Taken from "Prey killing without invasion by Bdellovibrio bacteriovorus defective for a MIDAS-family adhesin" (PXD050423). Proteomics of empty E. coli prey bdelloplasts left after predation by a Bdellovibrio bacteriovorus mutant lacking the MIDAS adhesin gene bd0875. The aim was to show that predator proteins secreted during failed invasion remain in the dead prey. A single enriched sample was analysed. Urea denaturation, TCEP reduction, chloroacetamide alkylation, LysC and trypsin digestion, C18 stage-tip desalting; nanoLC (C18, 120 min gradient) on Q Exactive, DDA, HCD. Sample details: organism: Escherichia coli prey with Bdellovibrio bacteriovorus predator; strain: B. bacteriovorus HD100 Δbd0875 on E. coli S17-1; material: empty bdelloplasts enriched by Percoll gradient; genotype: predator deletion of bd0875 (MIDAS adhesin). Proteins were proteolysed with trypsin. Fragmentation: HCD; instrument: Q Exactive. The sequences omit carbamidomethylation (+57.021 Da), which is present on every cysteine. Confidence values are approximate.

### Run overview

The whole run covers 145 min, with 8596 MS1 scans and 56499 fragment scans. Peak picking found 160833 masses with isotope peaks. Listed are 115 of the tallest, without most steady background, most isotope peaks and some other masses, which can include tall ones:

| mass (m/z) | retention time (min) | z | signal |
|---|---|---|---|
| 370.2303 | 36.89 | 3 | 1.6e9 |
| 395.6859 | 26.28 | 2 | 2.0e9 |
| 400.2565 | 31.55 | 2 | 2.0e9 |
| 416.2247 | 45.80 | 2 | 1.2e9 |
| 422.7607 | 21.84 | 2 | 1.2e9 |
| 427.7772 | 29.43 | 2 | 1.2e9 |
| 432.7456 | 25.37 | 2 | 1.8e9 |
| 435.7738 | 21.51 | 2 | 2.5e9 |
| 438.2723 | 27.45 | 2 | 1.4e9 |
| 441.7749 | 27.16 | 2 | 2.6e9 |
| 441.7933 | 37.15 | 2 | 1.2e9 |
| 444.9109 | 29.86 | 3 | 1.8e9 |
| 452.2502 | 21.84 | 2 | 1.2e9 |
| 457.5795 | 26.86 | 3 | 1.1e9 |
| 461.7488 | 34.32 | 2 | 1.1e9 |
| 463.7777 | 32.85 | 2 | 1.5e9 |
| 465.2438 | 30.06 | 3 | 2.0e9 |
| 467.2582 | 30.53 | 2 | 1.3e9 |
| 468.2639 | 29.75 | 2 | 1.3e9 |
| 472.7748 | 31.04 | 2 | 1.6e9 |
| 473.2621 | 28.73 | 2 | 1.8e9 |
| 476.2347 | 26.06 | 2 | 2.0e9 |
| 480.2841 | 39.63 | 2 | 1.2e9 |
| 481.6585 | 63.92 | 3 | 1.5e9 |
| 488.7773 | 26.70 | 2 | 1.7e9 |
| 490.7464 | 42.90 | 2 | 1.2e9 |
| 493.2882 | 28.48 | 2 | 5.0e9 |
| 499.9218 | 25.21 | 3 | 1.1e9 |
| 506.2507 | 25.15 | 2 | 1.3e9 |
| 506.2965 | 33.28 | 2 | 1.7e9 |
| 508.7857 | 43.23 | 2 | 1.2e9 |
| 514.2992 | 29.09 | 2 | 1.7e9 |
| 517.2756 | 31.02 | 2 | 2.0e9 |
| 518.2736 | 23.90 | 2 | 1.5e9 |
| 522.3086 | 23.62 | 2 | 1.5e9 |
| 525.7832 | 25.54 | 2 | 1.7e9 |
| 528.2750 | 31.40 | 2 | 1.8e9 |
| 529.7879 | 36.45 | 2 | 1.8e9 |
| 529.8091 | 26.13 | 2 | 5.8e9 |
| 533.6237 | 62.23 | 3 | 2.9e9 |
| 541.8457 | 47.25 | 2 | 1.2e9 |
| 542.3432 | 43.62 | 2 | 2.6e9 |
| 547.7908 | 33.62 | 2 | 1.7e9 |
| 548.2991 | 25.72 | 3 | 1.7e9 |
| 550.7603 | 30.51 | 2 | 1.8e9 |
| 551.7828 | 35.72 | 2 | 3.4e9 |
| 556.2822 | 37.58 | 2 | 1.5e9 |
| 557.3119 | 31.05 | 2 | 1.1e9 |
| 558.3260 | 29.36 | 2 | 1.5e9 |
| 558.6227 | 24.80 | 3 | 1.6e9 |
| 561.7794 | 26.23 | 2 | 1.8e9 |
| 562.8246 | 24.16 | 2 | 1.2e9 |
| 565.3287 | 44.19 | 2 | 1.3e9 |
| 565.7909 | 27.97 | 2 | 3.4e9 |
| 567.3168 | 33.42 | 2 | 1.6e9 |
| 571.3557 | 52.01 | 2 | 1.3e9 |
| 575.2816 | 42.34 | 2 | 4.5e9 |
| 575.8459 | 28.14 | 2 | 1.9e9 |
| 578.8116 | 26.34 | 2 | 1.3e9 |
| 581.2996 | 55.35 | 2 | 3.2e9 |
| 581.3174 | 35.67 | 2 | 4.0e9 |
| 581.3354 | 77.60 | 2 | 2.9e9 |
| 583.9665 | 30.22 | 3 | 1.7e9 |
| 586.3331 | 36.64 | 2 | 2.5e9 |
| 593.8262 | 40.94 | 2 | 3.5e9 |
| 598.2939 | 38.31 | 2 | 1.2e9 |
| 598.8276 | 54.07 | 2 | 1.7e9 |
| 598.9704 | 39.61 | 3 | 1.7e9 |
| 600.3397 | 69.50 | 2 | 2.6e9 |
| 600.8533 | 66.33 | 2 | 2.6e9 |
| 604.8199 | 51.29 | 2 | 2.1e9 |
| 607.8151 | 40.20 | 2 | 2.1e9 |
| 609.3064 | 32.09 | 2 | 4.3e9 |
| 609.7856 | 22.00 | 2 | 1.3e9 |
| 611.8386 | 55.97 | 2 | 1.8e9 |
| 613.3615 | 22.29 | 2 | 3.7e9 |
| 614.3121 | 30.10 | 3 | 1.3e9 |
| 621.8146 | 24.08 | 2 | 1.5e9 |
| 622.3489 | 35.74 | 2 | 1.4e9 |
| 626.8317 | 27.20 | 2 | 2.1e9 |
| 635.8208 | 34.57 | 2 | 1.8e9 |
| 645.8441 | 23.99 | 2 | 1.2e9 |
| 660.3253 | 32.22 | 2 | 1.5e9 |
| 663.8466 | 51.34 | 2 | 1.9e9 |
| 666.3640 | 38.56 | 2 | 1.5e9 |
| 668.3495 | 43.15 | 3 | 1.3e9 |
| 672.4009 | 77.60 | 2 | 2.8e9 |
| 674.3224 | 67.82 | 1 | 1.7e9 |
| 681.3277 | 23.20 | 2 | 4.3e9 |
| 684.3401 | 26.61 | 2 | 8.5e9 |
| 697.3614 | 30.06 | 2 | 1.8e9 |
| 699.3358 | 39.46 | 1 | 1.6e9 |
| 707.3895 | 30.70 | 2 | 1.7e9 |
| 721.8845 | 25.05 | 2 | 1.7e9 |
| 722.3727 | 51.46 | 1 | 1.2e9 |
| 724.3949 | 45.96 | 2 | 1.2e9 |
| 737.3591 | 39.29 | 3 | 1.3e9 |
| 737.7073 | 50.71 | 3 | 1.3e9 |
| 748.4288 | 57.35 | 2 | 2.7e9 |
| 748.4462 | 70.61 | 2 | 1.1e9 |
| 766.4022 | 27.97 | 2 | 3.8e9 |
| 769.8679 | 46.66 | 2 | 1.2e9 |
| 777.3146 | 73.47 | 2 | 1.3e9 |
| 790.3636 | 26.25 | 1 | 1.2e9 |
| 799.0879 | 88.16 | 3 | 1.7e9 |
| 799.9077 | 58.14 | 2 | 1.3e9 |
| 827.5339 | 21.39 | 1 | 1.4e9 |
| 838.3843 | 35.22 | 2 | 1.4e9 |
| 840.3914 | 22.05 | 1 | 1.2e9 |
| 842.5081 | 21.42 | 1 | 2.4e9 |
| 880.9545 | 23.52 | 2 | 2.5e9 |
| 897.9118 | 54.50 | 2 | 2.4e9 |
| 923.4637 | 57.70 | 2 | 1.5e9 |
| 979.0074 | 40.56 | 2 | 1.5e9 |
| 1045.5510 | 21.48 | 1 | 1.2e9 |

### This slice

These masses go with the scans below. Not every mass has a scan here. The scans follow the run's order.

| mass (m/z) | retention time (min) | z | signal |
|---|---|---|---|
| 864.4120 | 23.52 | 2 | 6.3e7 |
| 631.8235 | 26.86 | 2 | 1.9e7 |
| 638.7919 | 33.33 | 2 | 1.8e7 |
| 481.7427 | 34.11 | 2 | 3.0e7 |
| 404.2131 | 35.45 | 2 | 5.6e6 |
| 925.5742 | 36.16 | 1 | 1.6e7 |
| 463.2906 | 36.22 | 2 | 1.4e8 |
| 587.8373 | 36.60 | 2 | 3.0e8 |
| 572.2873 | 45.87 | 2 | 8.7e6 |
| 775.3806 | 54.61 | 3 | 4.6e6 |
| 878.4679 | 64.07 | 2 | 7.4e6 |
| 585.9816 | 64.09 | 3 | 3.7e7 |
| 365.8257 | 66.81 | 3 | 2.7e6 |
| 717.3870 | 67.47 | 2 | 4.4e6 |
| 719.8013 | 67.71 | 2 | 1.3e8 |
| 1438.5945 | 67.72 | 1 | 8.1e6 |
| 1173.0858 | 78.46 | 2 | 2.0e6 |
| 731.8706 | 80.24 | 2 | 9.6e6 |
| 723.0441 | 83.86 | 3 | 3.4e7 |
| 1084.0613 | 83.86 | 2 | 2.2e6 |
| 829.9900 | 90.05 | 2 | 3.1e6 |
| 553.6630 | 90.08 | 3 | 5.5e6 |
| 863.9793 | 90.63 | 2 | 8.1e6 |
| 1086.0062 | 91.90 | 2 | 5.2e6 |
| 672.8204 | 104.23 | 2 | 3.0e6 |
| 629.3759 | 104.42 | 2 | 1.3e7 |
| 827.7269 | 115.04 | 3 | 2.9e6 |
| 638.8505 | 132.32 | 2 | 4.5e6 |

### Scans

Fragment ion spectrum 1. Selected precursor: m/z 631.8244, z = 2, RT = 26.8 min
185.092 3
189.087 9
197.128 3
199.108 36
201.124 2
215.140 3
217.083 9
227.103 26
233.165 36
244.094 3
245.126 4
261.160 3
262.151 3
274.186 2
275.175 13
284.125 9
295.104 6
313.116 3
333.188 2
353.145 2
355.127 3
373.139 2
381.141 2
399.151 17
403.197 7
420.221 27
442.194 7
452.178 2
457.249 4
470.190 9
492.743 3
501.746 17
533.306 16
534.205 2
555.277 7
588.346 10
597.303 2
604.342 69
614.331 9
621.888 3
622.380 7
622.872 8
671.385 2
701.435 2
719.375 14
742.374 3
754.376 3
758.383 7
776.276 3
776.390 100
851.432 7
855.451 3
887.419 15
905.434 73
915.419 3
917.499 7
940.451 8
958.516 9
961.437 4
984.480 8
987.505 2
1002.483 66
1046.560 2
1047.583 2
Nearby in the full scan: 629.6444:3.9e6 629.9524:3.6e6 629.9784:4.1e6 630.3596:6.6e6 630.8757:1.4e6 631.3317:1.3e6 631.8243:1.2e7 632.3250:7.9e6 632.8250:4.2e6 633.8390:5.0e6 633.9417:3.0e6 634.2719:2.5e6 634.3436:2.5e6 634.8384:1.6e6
Ions assigned: 262.151 y2 +SR, 333.188 y3 +A, 420.221 y4 +S, 533.306 y5 +I, 604.342 y6 +A, 719.375 y7 +D, 776.390 y8 +G, 905.434 y9 +E, 1002.483 y10 +P, 501.746 y10++, 261.160 b2 +FL, 245.126 y2-NH3, 403.197 y4-NH3, 758.383 y8-H2O, 887.419 y9-H2O, 984.480 y10-H2O, 492.743 y10-H2O++, 233.165 a2, 199.108 internal PE-CO, 201.124 internal IS, 227.103 internal PE, 244.094 internal GDA, 284.125 internal PEG, 373.139 internal EGDA, 399.151 internal PEGD, 470.190 internal PEGDA
Likeliest peptide: FLPEGDAISASR
Est. probability: 0.99

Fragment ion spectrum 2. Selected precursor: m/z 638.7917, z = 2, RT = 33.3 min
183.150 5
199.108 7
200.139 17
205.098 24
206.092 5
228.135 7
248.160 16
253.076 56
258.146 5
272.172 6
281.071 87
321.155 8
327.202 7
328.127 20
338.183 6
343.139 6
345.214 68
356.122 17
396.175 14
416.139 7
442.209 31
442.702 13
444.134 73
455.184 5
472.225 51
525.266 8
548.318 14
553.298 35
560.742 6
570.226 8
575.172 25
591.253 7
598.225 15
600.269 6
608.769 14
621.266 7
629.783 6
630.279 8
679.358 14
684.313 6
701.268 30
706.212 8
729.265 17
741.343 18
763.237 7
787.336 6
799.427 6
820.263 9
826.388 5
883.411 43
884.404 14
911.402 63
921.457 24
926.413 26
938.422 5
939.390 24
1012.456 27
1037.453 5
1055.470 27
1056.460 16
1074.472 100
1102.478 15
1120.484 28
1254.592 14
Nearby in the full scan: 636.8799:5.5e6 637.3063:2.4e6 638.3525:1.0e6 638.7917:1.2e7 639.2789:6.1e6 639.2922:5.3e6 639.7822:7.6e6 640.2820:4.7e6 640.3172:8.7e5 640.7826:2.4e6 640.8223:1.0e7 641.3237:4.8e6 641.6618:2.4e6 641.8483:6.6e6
Ions assigned: 338.183 y2 +YR, 548.318 y4 +PL, 679.358 y5 +M, 921.457 y8 +GGQ, 205.098 b2 +GF, 356.122 b3 +E(na), 598.225 b6 +GGQ, 729.265 b7 +M, 939.390 b9 +PL, 1102.478 b10 +Y, 321.155 y2-NH3, 1055.470 y9-NH3, 328.127 a3, 570.226 a6, 701.268 a7, 911.402 a9, 1074.472 a10, 629.783 precursor-H2O++, 630.279 precursor-NH3++
Likeliest peptide: GFEGGQMPLYR with a sodium ion in place of a proton (+21.982 Da); the site is not settled
Est. probability: 0.90

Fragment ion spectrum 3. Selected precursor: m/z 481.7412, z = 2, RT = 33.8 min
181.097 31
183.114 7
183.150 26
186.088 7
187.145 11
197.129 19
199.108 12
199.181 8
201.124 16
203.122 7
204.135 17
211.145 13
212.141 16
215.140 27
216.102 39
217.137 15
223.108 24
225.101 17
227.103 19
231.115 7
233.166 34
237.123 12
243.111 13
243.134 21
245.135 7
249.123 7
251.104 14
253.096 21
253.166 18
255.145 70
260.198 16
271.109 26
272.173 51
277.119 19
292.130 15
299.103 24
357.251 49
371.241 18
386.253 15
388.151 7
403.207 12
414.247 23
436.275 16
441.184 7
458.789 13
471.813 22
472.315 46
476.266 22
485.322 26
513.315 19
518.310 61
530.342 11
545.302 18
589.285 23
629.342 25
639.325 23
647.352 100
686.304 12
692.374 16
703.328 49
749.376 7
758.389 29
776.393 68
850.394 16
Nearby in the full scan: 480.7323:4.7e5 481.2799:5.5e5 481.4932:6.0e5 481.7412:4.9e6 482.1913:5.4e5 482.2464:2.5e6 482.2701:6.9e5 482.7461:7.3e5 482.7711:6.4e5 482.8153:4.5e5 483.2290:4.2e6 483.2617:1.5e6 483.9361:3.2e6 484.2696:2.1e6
Ions assigned: 272.173 y2 +PR, 371.241 y3 +V, 518.310 y4 +F, 647.352 y5 +E, 776.393 y6 +E, 255.145 y2-NH3, 629.342 y5-H2O, 758.389 y6-H2O
Likeliest peptide: WEEFVPR
Est. probability: 0.99

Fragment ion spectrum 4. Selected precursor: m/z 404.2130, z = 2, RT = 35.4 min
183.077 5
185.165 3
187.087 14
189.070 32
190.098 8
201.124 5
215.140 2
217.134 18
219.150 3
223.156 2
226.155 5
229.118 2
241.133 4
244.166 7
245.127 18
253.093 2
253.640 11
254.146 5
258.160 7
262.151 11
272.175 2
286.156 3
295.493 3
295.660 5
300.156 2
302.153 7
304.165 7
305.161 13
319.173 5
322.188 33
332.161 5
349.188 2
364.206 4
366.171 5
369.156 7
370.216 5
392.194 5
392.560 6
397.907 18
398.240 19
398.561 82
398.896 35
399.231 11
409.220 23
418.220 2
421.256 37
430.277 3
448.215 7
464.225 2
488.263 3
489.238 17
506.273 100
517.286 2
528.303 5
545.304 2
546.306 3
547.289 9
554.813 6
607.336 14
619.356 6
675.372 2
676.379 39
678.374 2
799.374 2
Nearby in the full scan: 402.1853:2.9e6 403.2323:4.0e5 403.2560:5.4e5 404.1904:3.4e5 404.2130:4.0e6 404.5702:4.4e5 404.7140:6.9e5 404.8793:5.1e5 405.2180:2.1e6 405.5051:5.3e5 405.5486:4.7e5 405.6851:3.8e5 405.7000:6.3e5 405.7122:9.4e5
Ions assigned: 262.151 y2 +SR, 409.220 y3 +F, 506.273 y4 +P, 253.640 y4++, 619.356 y5 +L, 676.379 y6 +G, 189.070 b2 +MG, 302.153 b3 +L, 245.127 y2-NH3, 392.194 y3-NH3, 488.263 y4-H2O, 332.161 internal PFS
Likeliest peptide: MGLPFSR
Est. probability: 0.98

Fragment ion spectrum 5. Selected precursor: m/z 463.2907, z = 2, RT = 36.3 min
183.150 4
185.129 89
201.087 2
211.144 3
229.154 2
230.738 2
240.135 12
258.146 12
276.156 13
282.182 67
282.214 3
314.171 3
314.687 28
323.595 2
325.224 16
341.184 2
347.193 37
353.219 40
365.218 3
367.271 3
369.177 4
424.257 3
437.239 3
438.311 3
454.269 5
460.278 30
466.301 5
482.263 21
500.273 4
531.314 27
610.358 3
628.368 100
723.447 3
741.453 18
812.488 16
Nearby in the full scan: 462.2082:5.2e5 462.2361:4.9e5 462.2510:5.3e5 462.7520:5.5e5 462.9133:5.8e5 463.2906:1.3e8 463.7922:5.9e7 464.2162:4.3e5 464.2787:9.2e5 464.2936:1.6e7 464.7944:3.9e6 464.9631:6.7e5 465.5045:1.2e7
Ions assigned: 276.156 y2 +EK, 347.193 y3 +A, 460.278 y4 +L, 531.314 y5 +A, 628.368 y6 +P, 314.687 y6++, 741.453 y7 +L, 812.488 y8 +A, 185.129 b2 +IA, 466.301 b5 +LPA, 258.146 y2-H2O, 610.358 y6-H2O, 723.447 y7-H2O, 438.311 a5, 183.150 internal LP-CO, 201.087 internal AE, 211.144 internal LP, 282.182 internal ALP, 314.171 internal LAE, 353.219 internal ALPA, 482.263 internal PALAE
Likeliest peptide: IALPALAEK
Est. probability: 0.99

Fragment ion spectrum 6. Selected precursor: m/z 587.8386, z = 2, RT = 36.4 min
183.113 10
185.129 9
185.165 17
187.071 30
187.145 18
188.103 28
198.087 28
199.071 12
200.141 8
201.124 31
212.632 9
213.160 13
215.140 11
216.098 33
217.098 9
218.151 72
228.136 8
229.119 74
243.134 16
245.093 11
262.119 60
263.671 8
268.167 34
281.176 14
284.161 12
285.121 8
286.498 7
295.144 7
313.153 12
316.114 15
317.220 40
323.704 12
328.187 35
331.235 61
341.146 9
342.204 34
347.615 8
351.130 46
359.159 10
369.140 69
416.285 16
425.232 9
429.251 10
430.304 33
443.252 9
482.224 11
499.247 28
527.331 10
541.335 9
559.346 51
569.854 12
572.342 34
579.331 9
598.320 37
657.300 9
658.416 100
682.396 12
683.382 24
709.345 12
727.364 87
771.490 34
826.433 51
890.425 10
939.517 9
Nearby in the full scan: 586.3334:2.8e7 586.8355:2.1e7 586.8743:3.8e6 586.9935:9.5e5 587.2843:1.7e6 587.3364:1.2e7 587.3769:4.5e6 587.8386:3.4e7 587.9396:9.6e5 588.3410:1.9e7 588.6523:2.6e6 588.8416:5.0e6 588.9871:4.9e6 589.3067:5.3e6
Ions assigned: 218.151 y2 +AK, 331.235 y3 +L, 430.304 y4 +V, 559.346 y5 +E, 658.416 y6 +V, 216.098 b2 +QS, 200.141 y2-H2O, 201.124 y2-NH3, 541.335 y5-H2O, 198.087 b2-H2O, 199.071 b2-NH3, 285.121 b3-H2O, 598.320 b6-H2O, 727.364 b7-H2O, 826.433 b8-H2O, 939.517 b9-H2O, 188.103 a2, 579.331 precursor-NH3++, 185.129 internal LA, 185.165 internal LV-CO, 187.145 internal TL-CO, 213.160 internal LV, 215.140 internal TL, 229.119 internal VE, 328.187 internal VEV, 342.204 internal LVE, 443.252 internal TLVE
Likeliest peptide: QSSTLVEVLAK
Est. probability: 0.99

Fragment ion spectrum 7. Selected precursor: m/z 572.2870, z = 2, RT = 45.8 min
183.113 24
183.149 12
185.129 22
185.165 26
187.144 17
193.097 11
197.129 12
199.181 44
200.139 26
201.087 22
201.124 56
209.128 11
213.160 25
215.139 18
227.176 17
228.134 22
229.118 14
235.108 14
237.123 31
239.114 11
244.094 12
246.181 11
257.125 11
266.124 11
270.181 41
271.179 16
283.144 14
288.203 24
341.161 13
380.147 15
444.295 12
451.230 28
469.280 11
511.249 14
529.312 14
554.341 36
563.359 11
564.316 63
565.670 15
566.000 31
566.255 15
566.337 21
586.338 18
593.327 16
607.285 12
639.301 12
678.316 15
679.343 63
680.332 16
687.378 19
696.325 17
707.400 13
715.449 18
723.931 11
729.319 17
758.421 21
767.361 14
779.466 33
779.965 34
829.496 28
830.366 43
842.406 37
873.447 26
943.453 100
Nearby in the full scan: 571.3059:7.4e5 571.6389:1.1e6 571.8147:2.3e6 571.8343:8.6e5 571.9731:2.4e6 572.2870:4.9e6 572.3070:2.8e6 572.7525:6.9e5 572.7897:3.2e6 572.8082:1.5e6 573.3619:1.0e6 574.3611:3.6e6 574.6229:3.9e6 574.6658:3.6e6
Ions assigned: 288.203 y2 +RL, 564.316 y4 +FE, 679.343 y5 +D, 842.406 y6 +Y, 943.453 y7 +T, 201.124 b2 +TV, 271.179 y2-NH3, 183.113 b2-H2O, 380.147 internal TYD
Likeliest peptide: TVTYDFERL
Est. probability: 0.99

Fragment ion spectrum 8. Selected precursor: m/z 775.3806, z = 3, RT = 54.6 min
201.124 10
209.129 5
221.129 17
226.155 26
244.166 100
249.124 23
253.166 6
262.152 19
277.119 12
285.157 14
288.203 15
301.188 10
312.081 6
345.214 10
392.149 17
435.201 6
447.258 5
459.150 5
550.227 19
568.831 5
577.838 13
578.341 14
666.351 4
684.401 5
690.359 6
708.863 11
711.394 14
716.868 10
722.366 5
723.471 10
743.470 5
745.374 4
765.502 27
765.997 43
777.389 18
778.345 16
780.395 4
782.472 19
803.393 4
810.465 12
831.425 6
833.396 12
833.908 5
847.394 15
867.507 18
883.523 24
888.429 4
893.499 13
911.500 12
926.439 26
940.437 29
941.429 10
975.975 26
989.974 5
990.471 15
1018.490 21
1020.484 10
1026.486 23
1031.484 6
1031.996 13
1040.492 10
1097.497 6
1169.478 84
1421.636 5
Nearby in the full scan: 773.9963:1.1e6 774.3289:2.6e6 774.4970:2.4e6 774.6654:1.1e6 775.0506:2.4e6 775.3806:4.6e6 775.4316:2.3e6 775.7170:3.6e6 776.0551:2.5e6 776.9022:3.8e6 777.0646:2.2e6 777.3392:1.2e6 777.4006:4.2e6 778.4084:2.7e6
Ions assigned: 244.166 y2 +PK, 345.214 y3 +T, 577.838 y10++, 277.119 b2 +FE, 392.149 b3 +D, 1169.478 b9, 847.394 b14++, 940.437 b15++ +W, 989.974 b16++ +V, 1040.492 b17++ +T, 226.155 y2-H2O, 568.831 y10-H2O++, 1421.636 b11-NH3, 1031.484 b17-H2O++, 249.124 a2, 435.201 internal DRY, 550.227 internal DDRY, 578.341 y10++ isotope, 990.471 b16++ isotope
Likeliest peptide: FEDLDDRYDLRPSAWVTPK picked at isotope +1
Est. probability: 0.40

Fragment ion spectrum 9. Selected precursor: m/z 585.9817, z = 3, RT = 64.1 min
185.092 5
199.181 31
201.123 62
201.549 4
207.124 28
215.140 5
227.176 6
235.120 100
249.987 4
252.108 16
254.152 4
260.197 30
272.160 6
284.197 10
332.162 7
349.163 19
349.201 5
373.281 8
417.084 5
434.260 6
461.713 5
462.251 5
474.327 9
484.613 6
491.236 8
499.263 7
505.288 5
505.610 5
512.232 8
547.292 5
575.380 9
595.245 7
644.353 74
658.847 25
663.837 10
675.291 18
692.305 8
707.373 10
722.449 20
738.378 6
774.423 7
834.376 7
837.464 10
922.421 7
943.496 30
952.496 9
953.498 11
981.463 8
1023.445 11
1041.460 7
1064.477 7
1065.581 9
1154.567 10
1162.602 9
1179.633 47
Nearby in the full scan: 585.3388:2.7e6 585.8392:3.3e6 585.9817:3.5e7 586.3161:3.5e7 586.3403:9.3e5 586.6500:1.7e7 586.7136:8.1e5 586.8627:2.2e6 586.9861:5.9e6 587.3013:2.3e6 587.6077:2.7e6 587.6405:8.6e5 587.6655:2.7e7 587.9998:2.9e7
Ions assigned: 260.197 y2 +LK, 373.281 y3 +L, 474.327 y4 +T, 575.380 y5 +T, 722.449 y6 +F, 837.464 y7 +D, 952.496 y8 +D, 1065.581 y9 +L, 1179.633 y10 +N, 658.847 y11++ +H, 707.373 y12++ +P, 201.123 b2 +TV, 272.160 b3 +A, 1162.602 y10-NH3, 254.152 b3-H2O, 349.163 internal PHN, 692.305 internal PHNLDD, 953.498 y8 isotope
Likeliest peptide: TVAAPHNLDDFTTLLK
Est. probability: 0.99

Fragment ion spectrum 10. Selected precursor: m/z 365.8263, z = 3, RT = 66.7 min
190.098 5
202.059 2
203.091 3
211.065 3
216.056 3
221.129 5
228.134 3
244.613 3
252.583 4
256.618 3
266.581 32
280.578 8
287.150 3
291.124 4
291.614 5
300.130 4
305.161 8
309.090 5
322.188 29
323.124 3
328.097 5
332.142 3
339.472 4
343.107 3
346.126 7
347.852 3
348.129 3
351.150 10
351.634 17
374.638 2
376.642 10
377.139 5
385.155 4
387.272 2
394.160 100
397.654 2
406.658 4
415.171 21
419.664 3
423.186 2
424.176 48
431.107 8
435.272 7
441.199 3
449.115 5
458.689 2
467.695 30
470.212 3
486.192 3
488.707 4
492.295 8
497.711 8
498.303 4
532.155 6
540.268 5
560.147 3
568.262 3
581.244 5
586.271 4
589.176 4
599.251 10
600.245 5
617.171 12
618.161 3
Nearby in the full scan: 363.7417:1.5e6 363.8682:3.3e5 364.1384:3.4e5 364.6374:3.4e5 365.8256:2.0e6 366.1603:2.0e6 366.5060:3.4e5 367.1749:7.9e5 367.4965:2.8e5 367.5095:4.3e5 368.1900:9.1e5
Ions assigned: 322.188 y2 +FR, 435.272 y3 +L, 492.295 y4 +G, 424.176 y7++ +GME(ca), 497.711 y8++ +F, 332.142 y8+++, 305.161 y2-NH3, 415.171 y7-H2O++, 488.707 y8-H2O++, 221.129 a2
Likeliest peptide: TFGMEGLFR, carrying a calcium ion in place of two protons (+37.947 Da) at an undetermined site
Est. probability: 0.90

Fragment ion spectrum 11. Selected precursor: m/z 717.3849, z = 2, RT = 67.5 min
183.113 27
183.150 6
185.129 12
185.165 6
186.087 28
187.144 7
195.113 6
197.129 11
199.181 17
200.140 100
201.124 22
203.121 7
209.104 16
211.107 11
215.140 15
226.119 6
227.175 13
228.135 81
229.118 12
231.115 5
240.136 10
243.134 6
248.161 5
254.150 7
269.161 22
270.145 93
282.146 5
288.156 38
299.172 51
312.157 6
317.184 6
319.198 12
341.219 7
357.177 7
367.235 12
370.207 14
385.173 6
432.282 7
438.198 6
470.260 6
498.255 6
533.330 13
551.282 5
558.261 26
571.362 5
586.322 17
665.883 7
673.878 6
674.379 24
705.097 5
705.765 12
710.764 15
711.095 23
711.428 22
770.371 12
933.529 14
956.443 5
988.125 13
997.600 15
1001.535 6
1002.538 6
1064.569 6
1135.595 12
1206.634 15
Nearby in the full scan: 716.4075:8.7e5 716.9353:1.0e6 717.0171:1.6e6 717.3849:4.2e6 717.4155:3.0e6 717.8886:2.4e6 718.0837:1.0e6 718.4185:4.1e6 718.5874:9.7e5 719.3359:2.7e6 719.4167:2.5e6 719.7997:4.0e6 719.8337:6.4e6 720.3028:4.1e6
Ions assigned: 248.161 y2 +TK, 319.198 y3 +A, 432.282 y4 +L, 533.330 y5 +T, 933.529 y9, 1064.569 y10 +M, 1135.595 y11 +A, 1206.634 y12 +A, 228.135 b2 +NI, 299.172 b3 +A, 370.207 b4 +A, 211.107 b2-NH3, 282.146 b3-NH3, 200.140 a2
Likeliest peptide: NIAAMSEALTLATK
Est. probability: 0.99

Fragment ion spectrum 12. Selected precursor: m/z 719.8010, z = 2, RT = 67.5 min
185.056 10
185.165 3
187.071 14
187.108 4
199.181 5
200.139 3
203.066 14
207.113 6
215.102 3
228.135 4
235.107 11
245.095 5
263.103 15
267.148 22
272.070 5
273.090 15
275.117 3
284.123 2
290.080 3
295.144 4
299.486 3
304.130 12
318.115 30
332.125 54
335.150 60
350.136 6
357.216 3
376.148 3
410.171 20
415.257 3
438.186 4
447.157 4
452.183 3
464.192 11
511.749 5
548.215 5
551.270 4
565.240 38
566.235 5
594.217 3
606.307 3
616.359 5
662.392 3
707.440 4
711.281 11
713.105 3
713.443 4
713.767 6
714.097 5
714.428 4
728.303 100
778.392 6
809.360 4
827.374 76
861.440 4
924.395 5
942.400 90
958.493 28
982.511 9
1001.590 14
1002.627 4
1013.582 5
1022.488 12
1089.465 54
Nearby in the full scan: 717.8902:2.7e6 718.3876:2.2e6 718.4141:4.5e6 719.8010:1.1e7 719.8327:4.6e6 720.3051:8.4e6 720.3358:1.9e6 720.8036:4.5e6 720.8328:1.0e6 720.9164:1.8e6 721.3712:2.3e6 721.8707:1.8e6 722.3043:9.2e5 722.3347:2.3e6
Ions assigned: 335.150 y2 +CR, 464.192 y3 +E, 565.240 y4 +T, 728.303 y5 +Y, 827.374 y6 +V, 942.400 y7 +D, 1089.465 y8 +F, 203.066 b2 +DS, 350.136 b3 +F, 548.215 y4-NH3, 809.360 y6-H2O, 924.395 y7-H2O, 185.056 b2-H2O, 332.125 b3-H2O, 594.217 b5-H2O, 711.281 precursor-NH3++, 187.108 internal DV-CO, 207.113 internal SF-CO, 215.102 internal DV, 235.107 internal SF, 263.103 internal FD, 267.148 internal FF-CO, 272.070 internal EC-H2O, 290.080 internal EC, 295.144 internal FF, 410.171 internal FFD
Likeliest peptide: DSFFDVYTECR
Est. probability: 0.99

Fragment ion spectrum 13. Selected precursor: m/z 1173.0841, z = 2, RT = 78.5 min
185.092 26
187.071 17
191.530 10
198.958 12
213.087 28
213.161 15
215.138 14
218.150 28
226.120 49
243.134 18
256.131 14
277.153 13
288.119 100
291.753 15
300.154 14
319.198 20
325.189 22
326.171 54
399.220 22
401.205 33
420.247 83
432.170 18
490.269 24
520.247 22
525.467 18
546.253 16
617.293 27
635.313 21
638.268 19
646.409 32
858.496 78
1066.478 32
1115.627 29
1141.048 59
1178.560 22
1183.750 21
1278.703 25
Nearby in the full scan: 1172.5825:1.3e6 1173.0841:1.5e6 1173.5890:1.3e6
Ions assigned: 218.150 y2 +AK, 319.198 y3 +T, 420.247 y4 +T, 646.409 y6 +LL, 858.496 y8 +PD, 1115.627 y11 +GVT, 1278.703 y12 +Y, 288.119 b3 +TGE, 401.205 b4 +L, 635.313 b6 +YA, 1066.478 b9 +YMH, 546.253 b5-H2O, 617.293 b6-H2O, 185.092 internal PD-CO, 187.071 internal GE, 213.087 internal PD, 215.138 internal LT, 243.134 internal EL, 277.153 internal LY, 300.154 internal GEL, 326.171 internal PDL, 432.170 internal YMH
Likeliest peptide: TGELYAYMHYGVTPDLLTTAK picked at isotope +1
Est. probability: 0.99

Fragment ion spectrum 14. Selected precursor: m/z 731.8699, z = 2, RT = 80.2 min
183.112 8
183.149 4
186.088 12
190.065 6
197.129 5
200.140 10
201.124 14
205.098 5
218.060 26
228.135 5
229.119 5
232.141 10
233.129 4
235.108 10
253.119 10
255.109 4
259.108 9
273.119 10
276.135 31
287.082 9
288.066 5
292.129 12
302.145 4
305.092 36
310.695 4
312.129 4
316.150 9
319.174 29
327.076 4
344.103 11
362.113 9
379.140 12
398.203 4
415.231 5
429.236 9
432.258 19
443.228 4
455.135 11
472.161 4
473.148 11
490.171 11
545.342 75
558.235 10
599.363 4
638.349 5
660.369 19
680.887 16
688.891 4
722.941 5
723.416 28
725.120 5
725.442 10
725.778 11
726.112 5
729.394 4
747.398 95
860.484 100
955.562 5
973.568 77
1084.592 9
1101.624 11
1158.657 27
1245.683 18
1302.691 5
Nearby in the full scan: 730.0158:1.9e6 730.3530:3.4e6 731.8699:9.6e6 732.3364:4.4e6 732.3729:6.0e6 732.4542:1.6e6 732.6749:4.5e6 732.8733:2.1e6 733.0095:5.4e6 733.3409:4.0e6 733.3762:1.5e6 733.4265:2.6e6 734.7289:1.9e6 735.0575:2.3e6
Ions assigned: 232.141 y2 +GR, 319.174 y3 +S, 432.258 y4 +L, 545.342 y5 +L, 660.369 y6 +D, 747.398 y7 +S, 860.484 y8 +L, 973.568 y9 +L, 1101.624 y10 +Q, 1158.657 y11 +G, 1245.683 y12 +S, 218.060 b2 +CG, 305.092 b3 +S, 362.113 b4 +G, 490.171 b5 +Q, 302.145 y3-NH3, 415.231 y4-NH3, 729.394 y7-H2O, 955.562 y9-H2O, 1084.592 y10-NH3, 287.082 b3-H2O, 344.103 b4-H2O, 472.161 b5-H2O, 473.148 b5-NH3, 190.065 a2, 183.112 internal LS-H2O, 186.088 internal GQ, 201.124 internal LS, 229.119 internal DL, 255.109 internal SGQ-H2O, 273.119 internal SGQ, 316.150 internal LSD, 429.236 internal LLSD
Likeliest peptide: CGSGQLLSDLLSGR
Est. probability: 0.90
Runners-up: CGSGQLLSDLISGR - 0.05
I/L variants: identical fragment masses.

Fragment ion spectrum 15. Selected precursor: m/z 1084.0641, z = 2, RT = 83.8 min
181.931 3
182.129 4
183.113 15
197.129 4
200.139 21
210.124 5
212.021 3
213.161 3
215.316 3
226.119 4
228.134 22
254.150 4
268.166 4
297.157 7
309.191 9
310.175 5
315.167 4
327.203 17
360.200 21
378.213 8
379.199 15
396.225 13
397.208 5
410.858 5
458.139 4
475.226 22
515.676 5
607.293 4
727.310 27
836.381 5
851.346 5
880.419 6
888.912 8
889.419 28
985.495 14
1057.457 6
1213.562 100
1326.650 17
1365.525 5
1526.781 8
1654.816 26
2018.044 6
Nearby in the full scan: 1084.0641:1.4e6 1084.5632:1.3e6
Ions assigned: 360.200 y3 +ANR, 475.226 y4 +D, 727.310 y6 +HD, 1213.562 y10, 607.293 y10++, 1326.650 y11 +I, 1526.781 y13 +SL, 1654.816 y15 +GA, 228.134 b2 +QV, 327.203 b3 +V, 210.124 b2-H2O, 309.191 b3-H2O, 310.175 b3-NH3, 396.225 b4-H2O, 397.208 b4-NH3, 200.139 a2, 315.167 internal SVGA
Likeliest peptide: QVVSVGASLIPFLEHDDANR
Est. probability: 0.90

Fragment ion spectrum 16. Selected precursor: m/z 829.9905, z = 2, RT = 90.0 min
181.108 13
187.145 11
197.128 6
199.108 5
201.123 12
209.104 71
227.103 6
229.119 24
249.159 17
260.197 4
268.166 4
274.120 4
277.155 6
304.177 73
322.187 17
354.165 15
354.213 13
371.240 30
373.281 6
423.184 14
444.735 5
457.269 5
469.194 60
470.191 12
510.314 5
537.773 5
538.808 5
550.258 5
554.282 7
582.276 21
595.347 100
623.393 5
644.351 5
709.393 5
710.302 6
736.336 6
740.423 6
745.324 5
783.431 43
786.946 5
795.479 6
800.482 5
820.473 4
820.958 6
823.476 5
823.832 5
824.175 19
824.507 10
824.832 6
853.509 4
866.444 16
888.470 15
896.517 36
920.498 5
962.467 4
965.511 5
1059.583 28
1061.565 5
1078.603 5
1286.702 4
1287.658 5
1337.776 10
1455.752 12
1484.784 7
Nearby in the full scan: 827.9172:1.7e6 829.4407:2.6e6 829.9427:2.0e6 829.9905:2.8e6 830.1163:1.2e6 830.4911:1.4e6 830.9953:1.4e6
Ions assigned: 260.197 y2 +LK, 373.281 y3 +L, 1337.776 y12, 209.104 b2 +HA, 322.187 b3 +L, 888.470 b9, 444.735 b9++, 537.773 b10++ +W, 1286.702 b12 +LV, 304.177 b3-H2O, 181.108 a2, 268.166 internal LPG
Likeliest peptide: HALPGLGNQWLVLLK
Est. probability: 0.90

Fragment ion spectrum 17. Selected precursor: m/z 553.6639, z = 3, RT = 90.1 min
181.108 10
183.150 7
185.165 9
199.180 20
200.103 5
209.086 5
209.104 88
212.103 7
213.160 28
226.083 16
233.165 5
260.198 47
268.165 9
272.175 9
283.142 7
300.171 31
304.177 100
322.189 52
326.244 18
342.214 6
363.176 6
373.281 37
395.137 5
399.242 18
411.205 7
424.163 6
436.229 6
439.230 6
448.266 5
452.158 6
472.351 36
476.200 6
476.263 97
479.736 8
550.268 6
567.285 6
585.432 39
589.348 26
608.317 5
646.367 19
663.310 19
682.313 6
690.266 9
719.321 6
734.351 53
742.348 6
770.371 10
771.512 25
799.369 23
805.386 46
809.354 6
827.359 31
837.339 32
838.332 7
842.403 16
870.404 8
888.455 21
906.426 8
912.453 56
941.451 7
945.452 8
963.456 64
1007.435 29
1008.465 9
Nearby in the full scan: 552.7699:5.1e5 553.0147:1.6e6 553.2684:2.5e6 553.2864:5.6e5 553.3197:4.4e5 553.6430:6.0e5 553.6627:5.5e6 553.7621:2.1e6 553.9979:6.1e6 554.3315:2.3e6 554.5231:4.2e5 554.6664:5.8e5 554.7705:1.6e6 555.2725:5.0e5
The same neutral mass as scan 16, at another charge and at about the same time. The peaks in common include that scan's b2, b3, y2 and y3.
Ions assigned: 260.198 y2 +LK, 373.281 y3 +L, 472.351 y4 +V, 585.432 y5 +L, 771.512 y6 +W, 209.104 b2 +HA, 322.189 b3 +L, 476.263 b5 +PG, 589.348 b6 +L, 646.367 b7 +G, 304.177 b3-H2O, 436.229 b9-NH3++, 181.108 a2, 448.266 a5, 185.165 internal LV-CO, 213.160 internal LV, 268.165 internal LPG, 272.175 internal WL-CO, 300.171 internal WL, 326.244 internal LVL, 399.242 internal WLV, 439.230 internal PGLGN, 567.285 internal PGLGNQ
Likeliest peptide: HALPGLGNQWLVLLK
Est. probability: 0.99

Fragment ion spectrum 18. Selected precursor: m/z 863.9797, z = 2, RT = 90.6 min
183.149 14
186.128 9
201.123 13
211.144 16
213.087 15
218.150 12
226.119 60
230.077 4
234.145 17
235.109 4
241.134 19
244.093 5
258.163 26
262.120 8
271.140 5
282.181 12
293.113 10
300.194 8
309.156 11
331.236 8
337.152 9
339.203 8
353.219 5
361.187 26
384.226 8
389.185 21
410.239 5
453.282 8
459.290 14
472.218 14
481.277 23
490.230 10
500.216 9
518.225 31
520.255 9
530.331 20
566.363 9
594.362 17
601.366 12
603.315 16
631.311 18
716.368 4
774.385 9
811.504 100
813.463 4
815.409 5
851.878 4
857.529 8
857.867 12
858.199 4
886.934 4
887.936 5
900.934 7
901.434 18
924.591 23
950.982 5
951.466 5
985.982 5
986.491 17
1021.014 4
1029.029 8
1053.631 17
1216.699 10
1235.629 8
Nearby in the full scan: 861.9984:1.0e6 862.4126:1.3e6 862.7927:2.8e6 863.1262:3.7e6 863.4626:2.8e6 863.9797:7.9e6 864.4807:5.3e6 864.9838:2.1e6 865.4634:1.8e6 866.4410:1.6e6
Ions assigned: 218.150 y2 +AK, 331.236 y3 +L, 459.290 y5 +GA, 530.331 y6 +A, 601.366 y7 +A, 811.504 y9 +PL, 924.591 y10 +L, 1053.631 y11 +E, 1216.699 y12 +Y, 201.123 y2-NH3, 258.163 a2, 226.119 internal PGA, 271.140 internal AAGA, 282.181 internal PLA, 353.219 internal PLAA, 389.185 internal PGAY, 410.239 internal PLAAG, 481.277 internal PLAAGA, 518.225 internal PGAYE, 631.311 internal PGAYEL
Likeliest peptide: WVPGAYELPLAAGALAK
Est. probability: 0.99

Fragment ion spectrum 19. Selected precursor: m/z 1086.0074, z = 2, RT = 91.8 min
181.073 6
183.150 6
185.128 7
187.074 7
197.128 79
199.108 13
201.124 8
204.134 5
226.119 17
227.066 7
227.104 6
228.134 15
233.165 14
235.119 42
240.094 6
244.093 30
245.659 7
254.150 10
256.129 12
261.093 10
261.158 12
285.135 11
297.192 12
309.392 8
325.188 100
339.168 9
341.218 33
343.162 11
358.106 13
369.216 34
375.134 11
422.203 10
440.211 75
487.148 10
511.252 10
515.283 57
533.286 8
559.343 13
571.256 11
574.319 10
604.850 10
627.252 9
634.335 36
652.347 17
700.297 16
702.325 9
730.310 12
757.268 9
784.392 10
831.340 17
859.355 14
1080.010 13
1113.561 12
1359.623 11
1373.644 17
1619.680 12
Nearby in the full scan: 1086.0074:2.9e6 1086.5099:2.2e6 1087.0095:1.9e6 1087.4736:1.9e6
Ions assigned: 515.283 y6, 652.347 y7 +H, 1113.561 y10 +WQF, 1373.644 y12 +EM, 1619.680 y14 +DM, 228.134 b3 +AGV, 325.188 b4 +P, 634.335 y7-H2O, 297.192 a4, 254.150 internal GVP, 256.129 internal PTG, 343.162 internal VQD, 369.216 internal PTGI, 375.134 internal QDM, 440.211 internal PVQD, 571.256 internal PVQDM, 700.297 internal PVQDME
Likeliest peptide: AGVPVQDMEMWQFHPTGIAG
Est. probability: 0.90

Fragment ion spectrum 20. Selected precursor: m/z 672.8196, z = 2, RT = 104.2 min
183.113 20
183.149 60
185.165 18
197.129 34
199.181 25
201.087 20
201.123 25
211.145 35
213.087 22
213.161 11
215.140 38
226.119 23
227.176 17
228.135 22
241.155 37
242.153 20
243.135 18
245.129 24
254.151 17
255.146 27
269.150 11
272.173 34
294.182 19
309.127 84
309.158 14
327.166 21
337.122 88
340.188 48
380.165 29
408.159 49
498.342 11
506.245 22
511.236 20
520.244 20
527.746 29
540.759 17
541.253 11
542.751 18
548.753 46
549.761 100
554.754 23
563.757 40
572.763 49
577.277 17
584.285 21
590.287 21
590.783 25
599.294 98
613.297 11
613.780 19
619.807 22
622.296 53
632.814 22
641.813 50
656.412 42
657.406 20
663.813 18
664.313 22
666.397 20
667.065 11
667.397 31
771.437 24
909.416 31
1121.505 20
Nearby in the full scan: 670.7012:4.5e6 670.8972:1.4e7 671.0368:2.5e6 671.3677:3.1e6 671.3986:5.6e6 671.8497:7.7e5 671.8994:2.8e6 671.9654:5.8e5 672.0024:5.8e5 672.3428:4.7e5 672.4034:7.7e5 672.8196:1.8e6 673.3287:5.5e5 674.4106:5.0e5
Ions assigned: -
Likeliest peptide: unknown

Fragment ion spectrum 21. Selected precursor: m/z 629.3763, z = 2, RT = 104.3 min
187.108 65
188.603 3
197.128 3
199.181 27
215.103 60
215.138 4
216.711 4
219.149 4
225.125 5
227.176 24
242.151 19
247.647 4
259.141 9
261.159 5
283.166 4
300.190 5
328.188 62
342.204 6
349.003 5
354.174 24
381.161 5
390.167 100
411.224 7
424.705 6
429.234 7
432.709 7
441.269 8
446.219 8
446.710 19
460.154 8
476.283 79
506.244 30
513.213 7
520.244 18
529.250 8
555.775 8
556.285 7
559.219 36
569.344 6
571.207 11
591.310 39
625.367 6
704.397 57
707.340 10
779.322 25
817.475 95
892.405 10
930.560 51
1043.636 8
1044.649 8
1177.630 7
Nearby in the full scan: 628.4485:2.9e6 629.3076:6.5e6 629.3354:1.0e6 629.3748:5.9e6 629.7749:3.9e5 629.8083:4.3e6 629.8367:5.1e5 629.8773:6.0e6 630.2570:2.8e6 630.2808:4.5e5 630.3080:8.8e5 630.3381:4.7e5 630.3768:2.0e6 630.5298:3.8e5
Ions assigned: 476.283 y4, 591.310 y5 +D, 704.397 y6 +L, 817.475 y7 +L, 930.560 y8 +I, 1043.636 y9 +I, 215.103 b2 +DV, 328.188 b3 +I, 441.269 b4 +I, 259.141 y2-NH3, 187.108 a2, 300.190 a3, 197.128 internal IT-H2O, 199.181 internal II-CO, 215.138 internal IT, 227.176 internal II, 342.204 internal LLD, 429.234 internal LLDS
Likeliest peptide: DVIILLDSITR
Est. probability: 0.99

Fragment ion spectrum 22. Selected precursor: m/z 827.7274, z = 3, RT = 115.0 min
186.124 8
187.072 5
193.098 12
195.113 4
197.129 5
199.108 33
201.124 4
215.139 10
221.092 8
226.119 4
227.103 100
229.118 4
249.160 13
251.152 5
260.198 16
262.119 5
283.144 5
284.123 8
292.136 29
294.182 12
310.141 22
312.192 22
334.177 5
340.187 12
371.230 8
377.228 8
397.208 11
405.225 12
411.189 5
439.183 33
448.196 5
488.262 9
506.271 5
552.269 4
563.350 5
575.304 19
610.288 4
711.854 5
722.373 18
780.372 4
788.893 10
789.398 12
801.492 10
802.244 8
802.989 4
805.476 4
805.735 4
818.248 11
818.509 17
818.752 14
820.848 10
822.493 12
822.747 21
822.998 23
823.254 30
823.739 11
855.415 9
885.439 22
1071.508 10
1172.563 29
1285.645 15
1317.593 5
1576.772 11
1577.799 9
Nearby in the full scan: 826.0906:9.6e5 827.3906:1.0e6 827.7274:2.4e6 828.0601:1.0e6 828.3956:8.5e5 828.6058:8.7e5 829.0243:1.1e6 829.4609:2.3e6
Ions assigned: 260.198 y2 +LK, 575.304 y5 +GEE, 722.373 y6 +F, 885.439 y7 +Y, 1071.508 y8 +W, 1172.563 y9 +T, 1285.645 y10 +L, 711.854 y11++ +H, 1576.772 y13 +PG, 788.893 y13++, 310.141 b3 +(pyro)-QTP, 371.230 y3-H2O, 780.372 y13-NH3++, 334.177 internal IGY, 405.225 internal PGHL, 506.271 internal PGHLT, 789.398 y13++ isotope
Likeliest peptide: (pyro)-QTPDIGYM(ox)PGHLTWYFGEELK
Est. probability: 0.90

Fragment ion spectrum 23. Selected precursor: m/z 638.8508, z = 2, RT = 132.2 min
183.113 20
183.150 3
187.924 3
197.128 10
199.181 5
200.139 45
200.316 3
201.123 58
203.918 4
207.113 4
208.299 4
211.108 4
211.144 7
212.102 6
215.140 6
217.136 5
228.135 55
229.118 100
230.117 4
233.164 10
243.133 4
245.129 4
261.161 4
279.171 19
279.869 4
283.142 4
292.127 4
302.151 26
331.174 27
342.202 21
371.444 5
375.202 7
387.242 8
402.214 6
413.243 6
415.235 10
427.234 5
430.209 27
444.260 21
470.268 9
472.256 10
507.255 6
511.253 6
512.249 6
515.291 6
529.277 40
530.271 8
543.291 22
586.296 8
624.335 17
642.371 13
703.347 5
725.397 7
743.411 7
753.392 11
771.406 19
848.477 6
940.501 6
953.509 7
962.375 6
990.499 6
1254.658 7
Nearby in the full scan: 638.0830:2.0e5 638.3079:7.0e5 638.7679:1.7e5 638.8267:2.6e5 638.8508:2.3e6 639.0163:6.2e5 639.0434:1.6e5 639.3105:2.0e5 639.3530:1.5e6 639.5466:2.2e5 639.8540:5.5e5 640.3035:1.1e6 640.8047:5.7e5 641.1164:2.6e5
Ions assigned: 279.171 y2 +IF, 229.118 b2 +VE, 342.202 b3 +I, 413.243 b4 +A, 624.335 b7 +GPG, 771.406 b8 +F, 261.161 y2-H2O, 375.202 y3-H2O, 211.108 b2-H2O, 753.392 b8-H2O, 201.123 a2, 743.411 a8, 212.102 internal GPG, 283.142 internal AGPG, 302.151 internal PGF, 415.235 internal PGFI, 529.277 internal PGFIN
Likeliest peptide: VEIAGPGFINIF
Est. probability: 0.99

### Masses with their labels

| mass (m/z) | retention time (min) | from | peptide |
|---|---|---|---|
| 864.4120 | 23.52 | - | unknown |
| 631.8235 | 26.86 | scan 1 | FLPEGDAISASR |
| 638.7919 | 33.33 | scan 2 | GFEGGQMPLYR with a sodium ion in place of a proton (+21.982 Da) (unlocalised) |
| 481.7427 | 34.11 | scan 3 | WEEFVPR |
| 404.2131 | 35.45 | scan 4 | MGLPFSR |
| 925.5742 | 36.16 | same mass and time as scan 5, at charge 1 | IALPALAEK |
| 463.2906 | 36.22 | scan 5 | IALPALAEK |
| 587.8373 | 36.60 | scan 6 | QSSTLVEVLAK |
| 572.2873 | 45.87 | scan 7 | TVTYDFERL |
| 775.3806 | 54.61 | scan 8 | FEDLDDRYDLRPSAWVTPK picked at isotope +1 (only a guess) |
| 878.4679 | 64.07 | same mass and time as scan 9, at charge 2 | TVAAPHNLDDFTTLLK |
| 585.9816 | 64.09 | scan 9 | TVAAPHNLDDFTTLLK |
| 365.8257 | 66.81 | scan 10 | TFGMEGLFR, carrying a calcium ion in place of two protons (+37.947 Da) at an undetermined site |
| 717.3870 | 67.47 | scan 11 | NIAAMSEALTLATK |
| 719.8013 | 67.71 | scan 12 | DSFFDVYTECR |
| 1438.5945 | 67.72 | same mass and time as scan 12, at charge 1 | DSFFDVYTECR |
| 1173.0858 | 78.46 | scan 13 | TGELYAYMHYGVTPDLLTTAK picked at isotope +1 |
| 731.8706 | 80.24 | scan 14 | CGSGQLLSDLLSGR |
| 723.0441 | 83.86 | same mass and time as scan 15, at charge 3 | QVVSVGASLIPFLEHDDANR |
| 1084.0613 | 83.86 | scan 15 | QVVSVGASLIPFLEHDDANR |
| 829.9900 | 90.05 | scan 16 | HALPGLGNQWLVLLK |
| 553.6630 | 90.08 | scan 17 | HALPGLGNQWLVLLK |
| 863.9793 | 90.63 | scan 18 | WVPGAYELPLAAGALAK |
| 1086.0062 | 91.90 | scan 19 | AGVPVQDMEMWQFHPTGIAG |
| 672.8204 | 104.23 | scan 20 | unknown |
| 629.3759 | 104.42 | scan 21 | DVIILLDSITR |
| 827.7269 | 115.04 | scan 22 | (pyro)-QTPDIGYM(ox)PGHLTWYFGEELK |
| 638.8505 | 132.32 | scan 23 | VEIAGPGFINIF |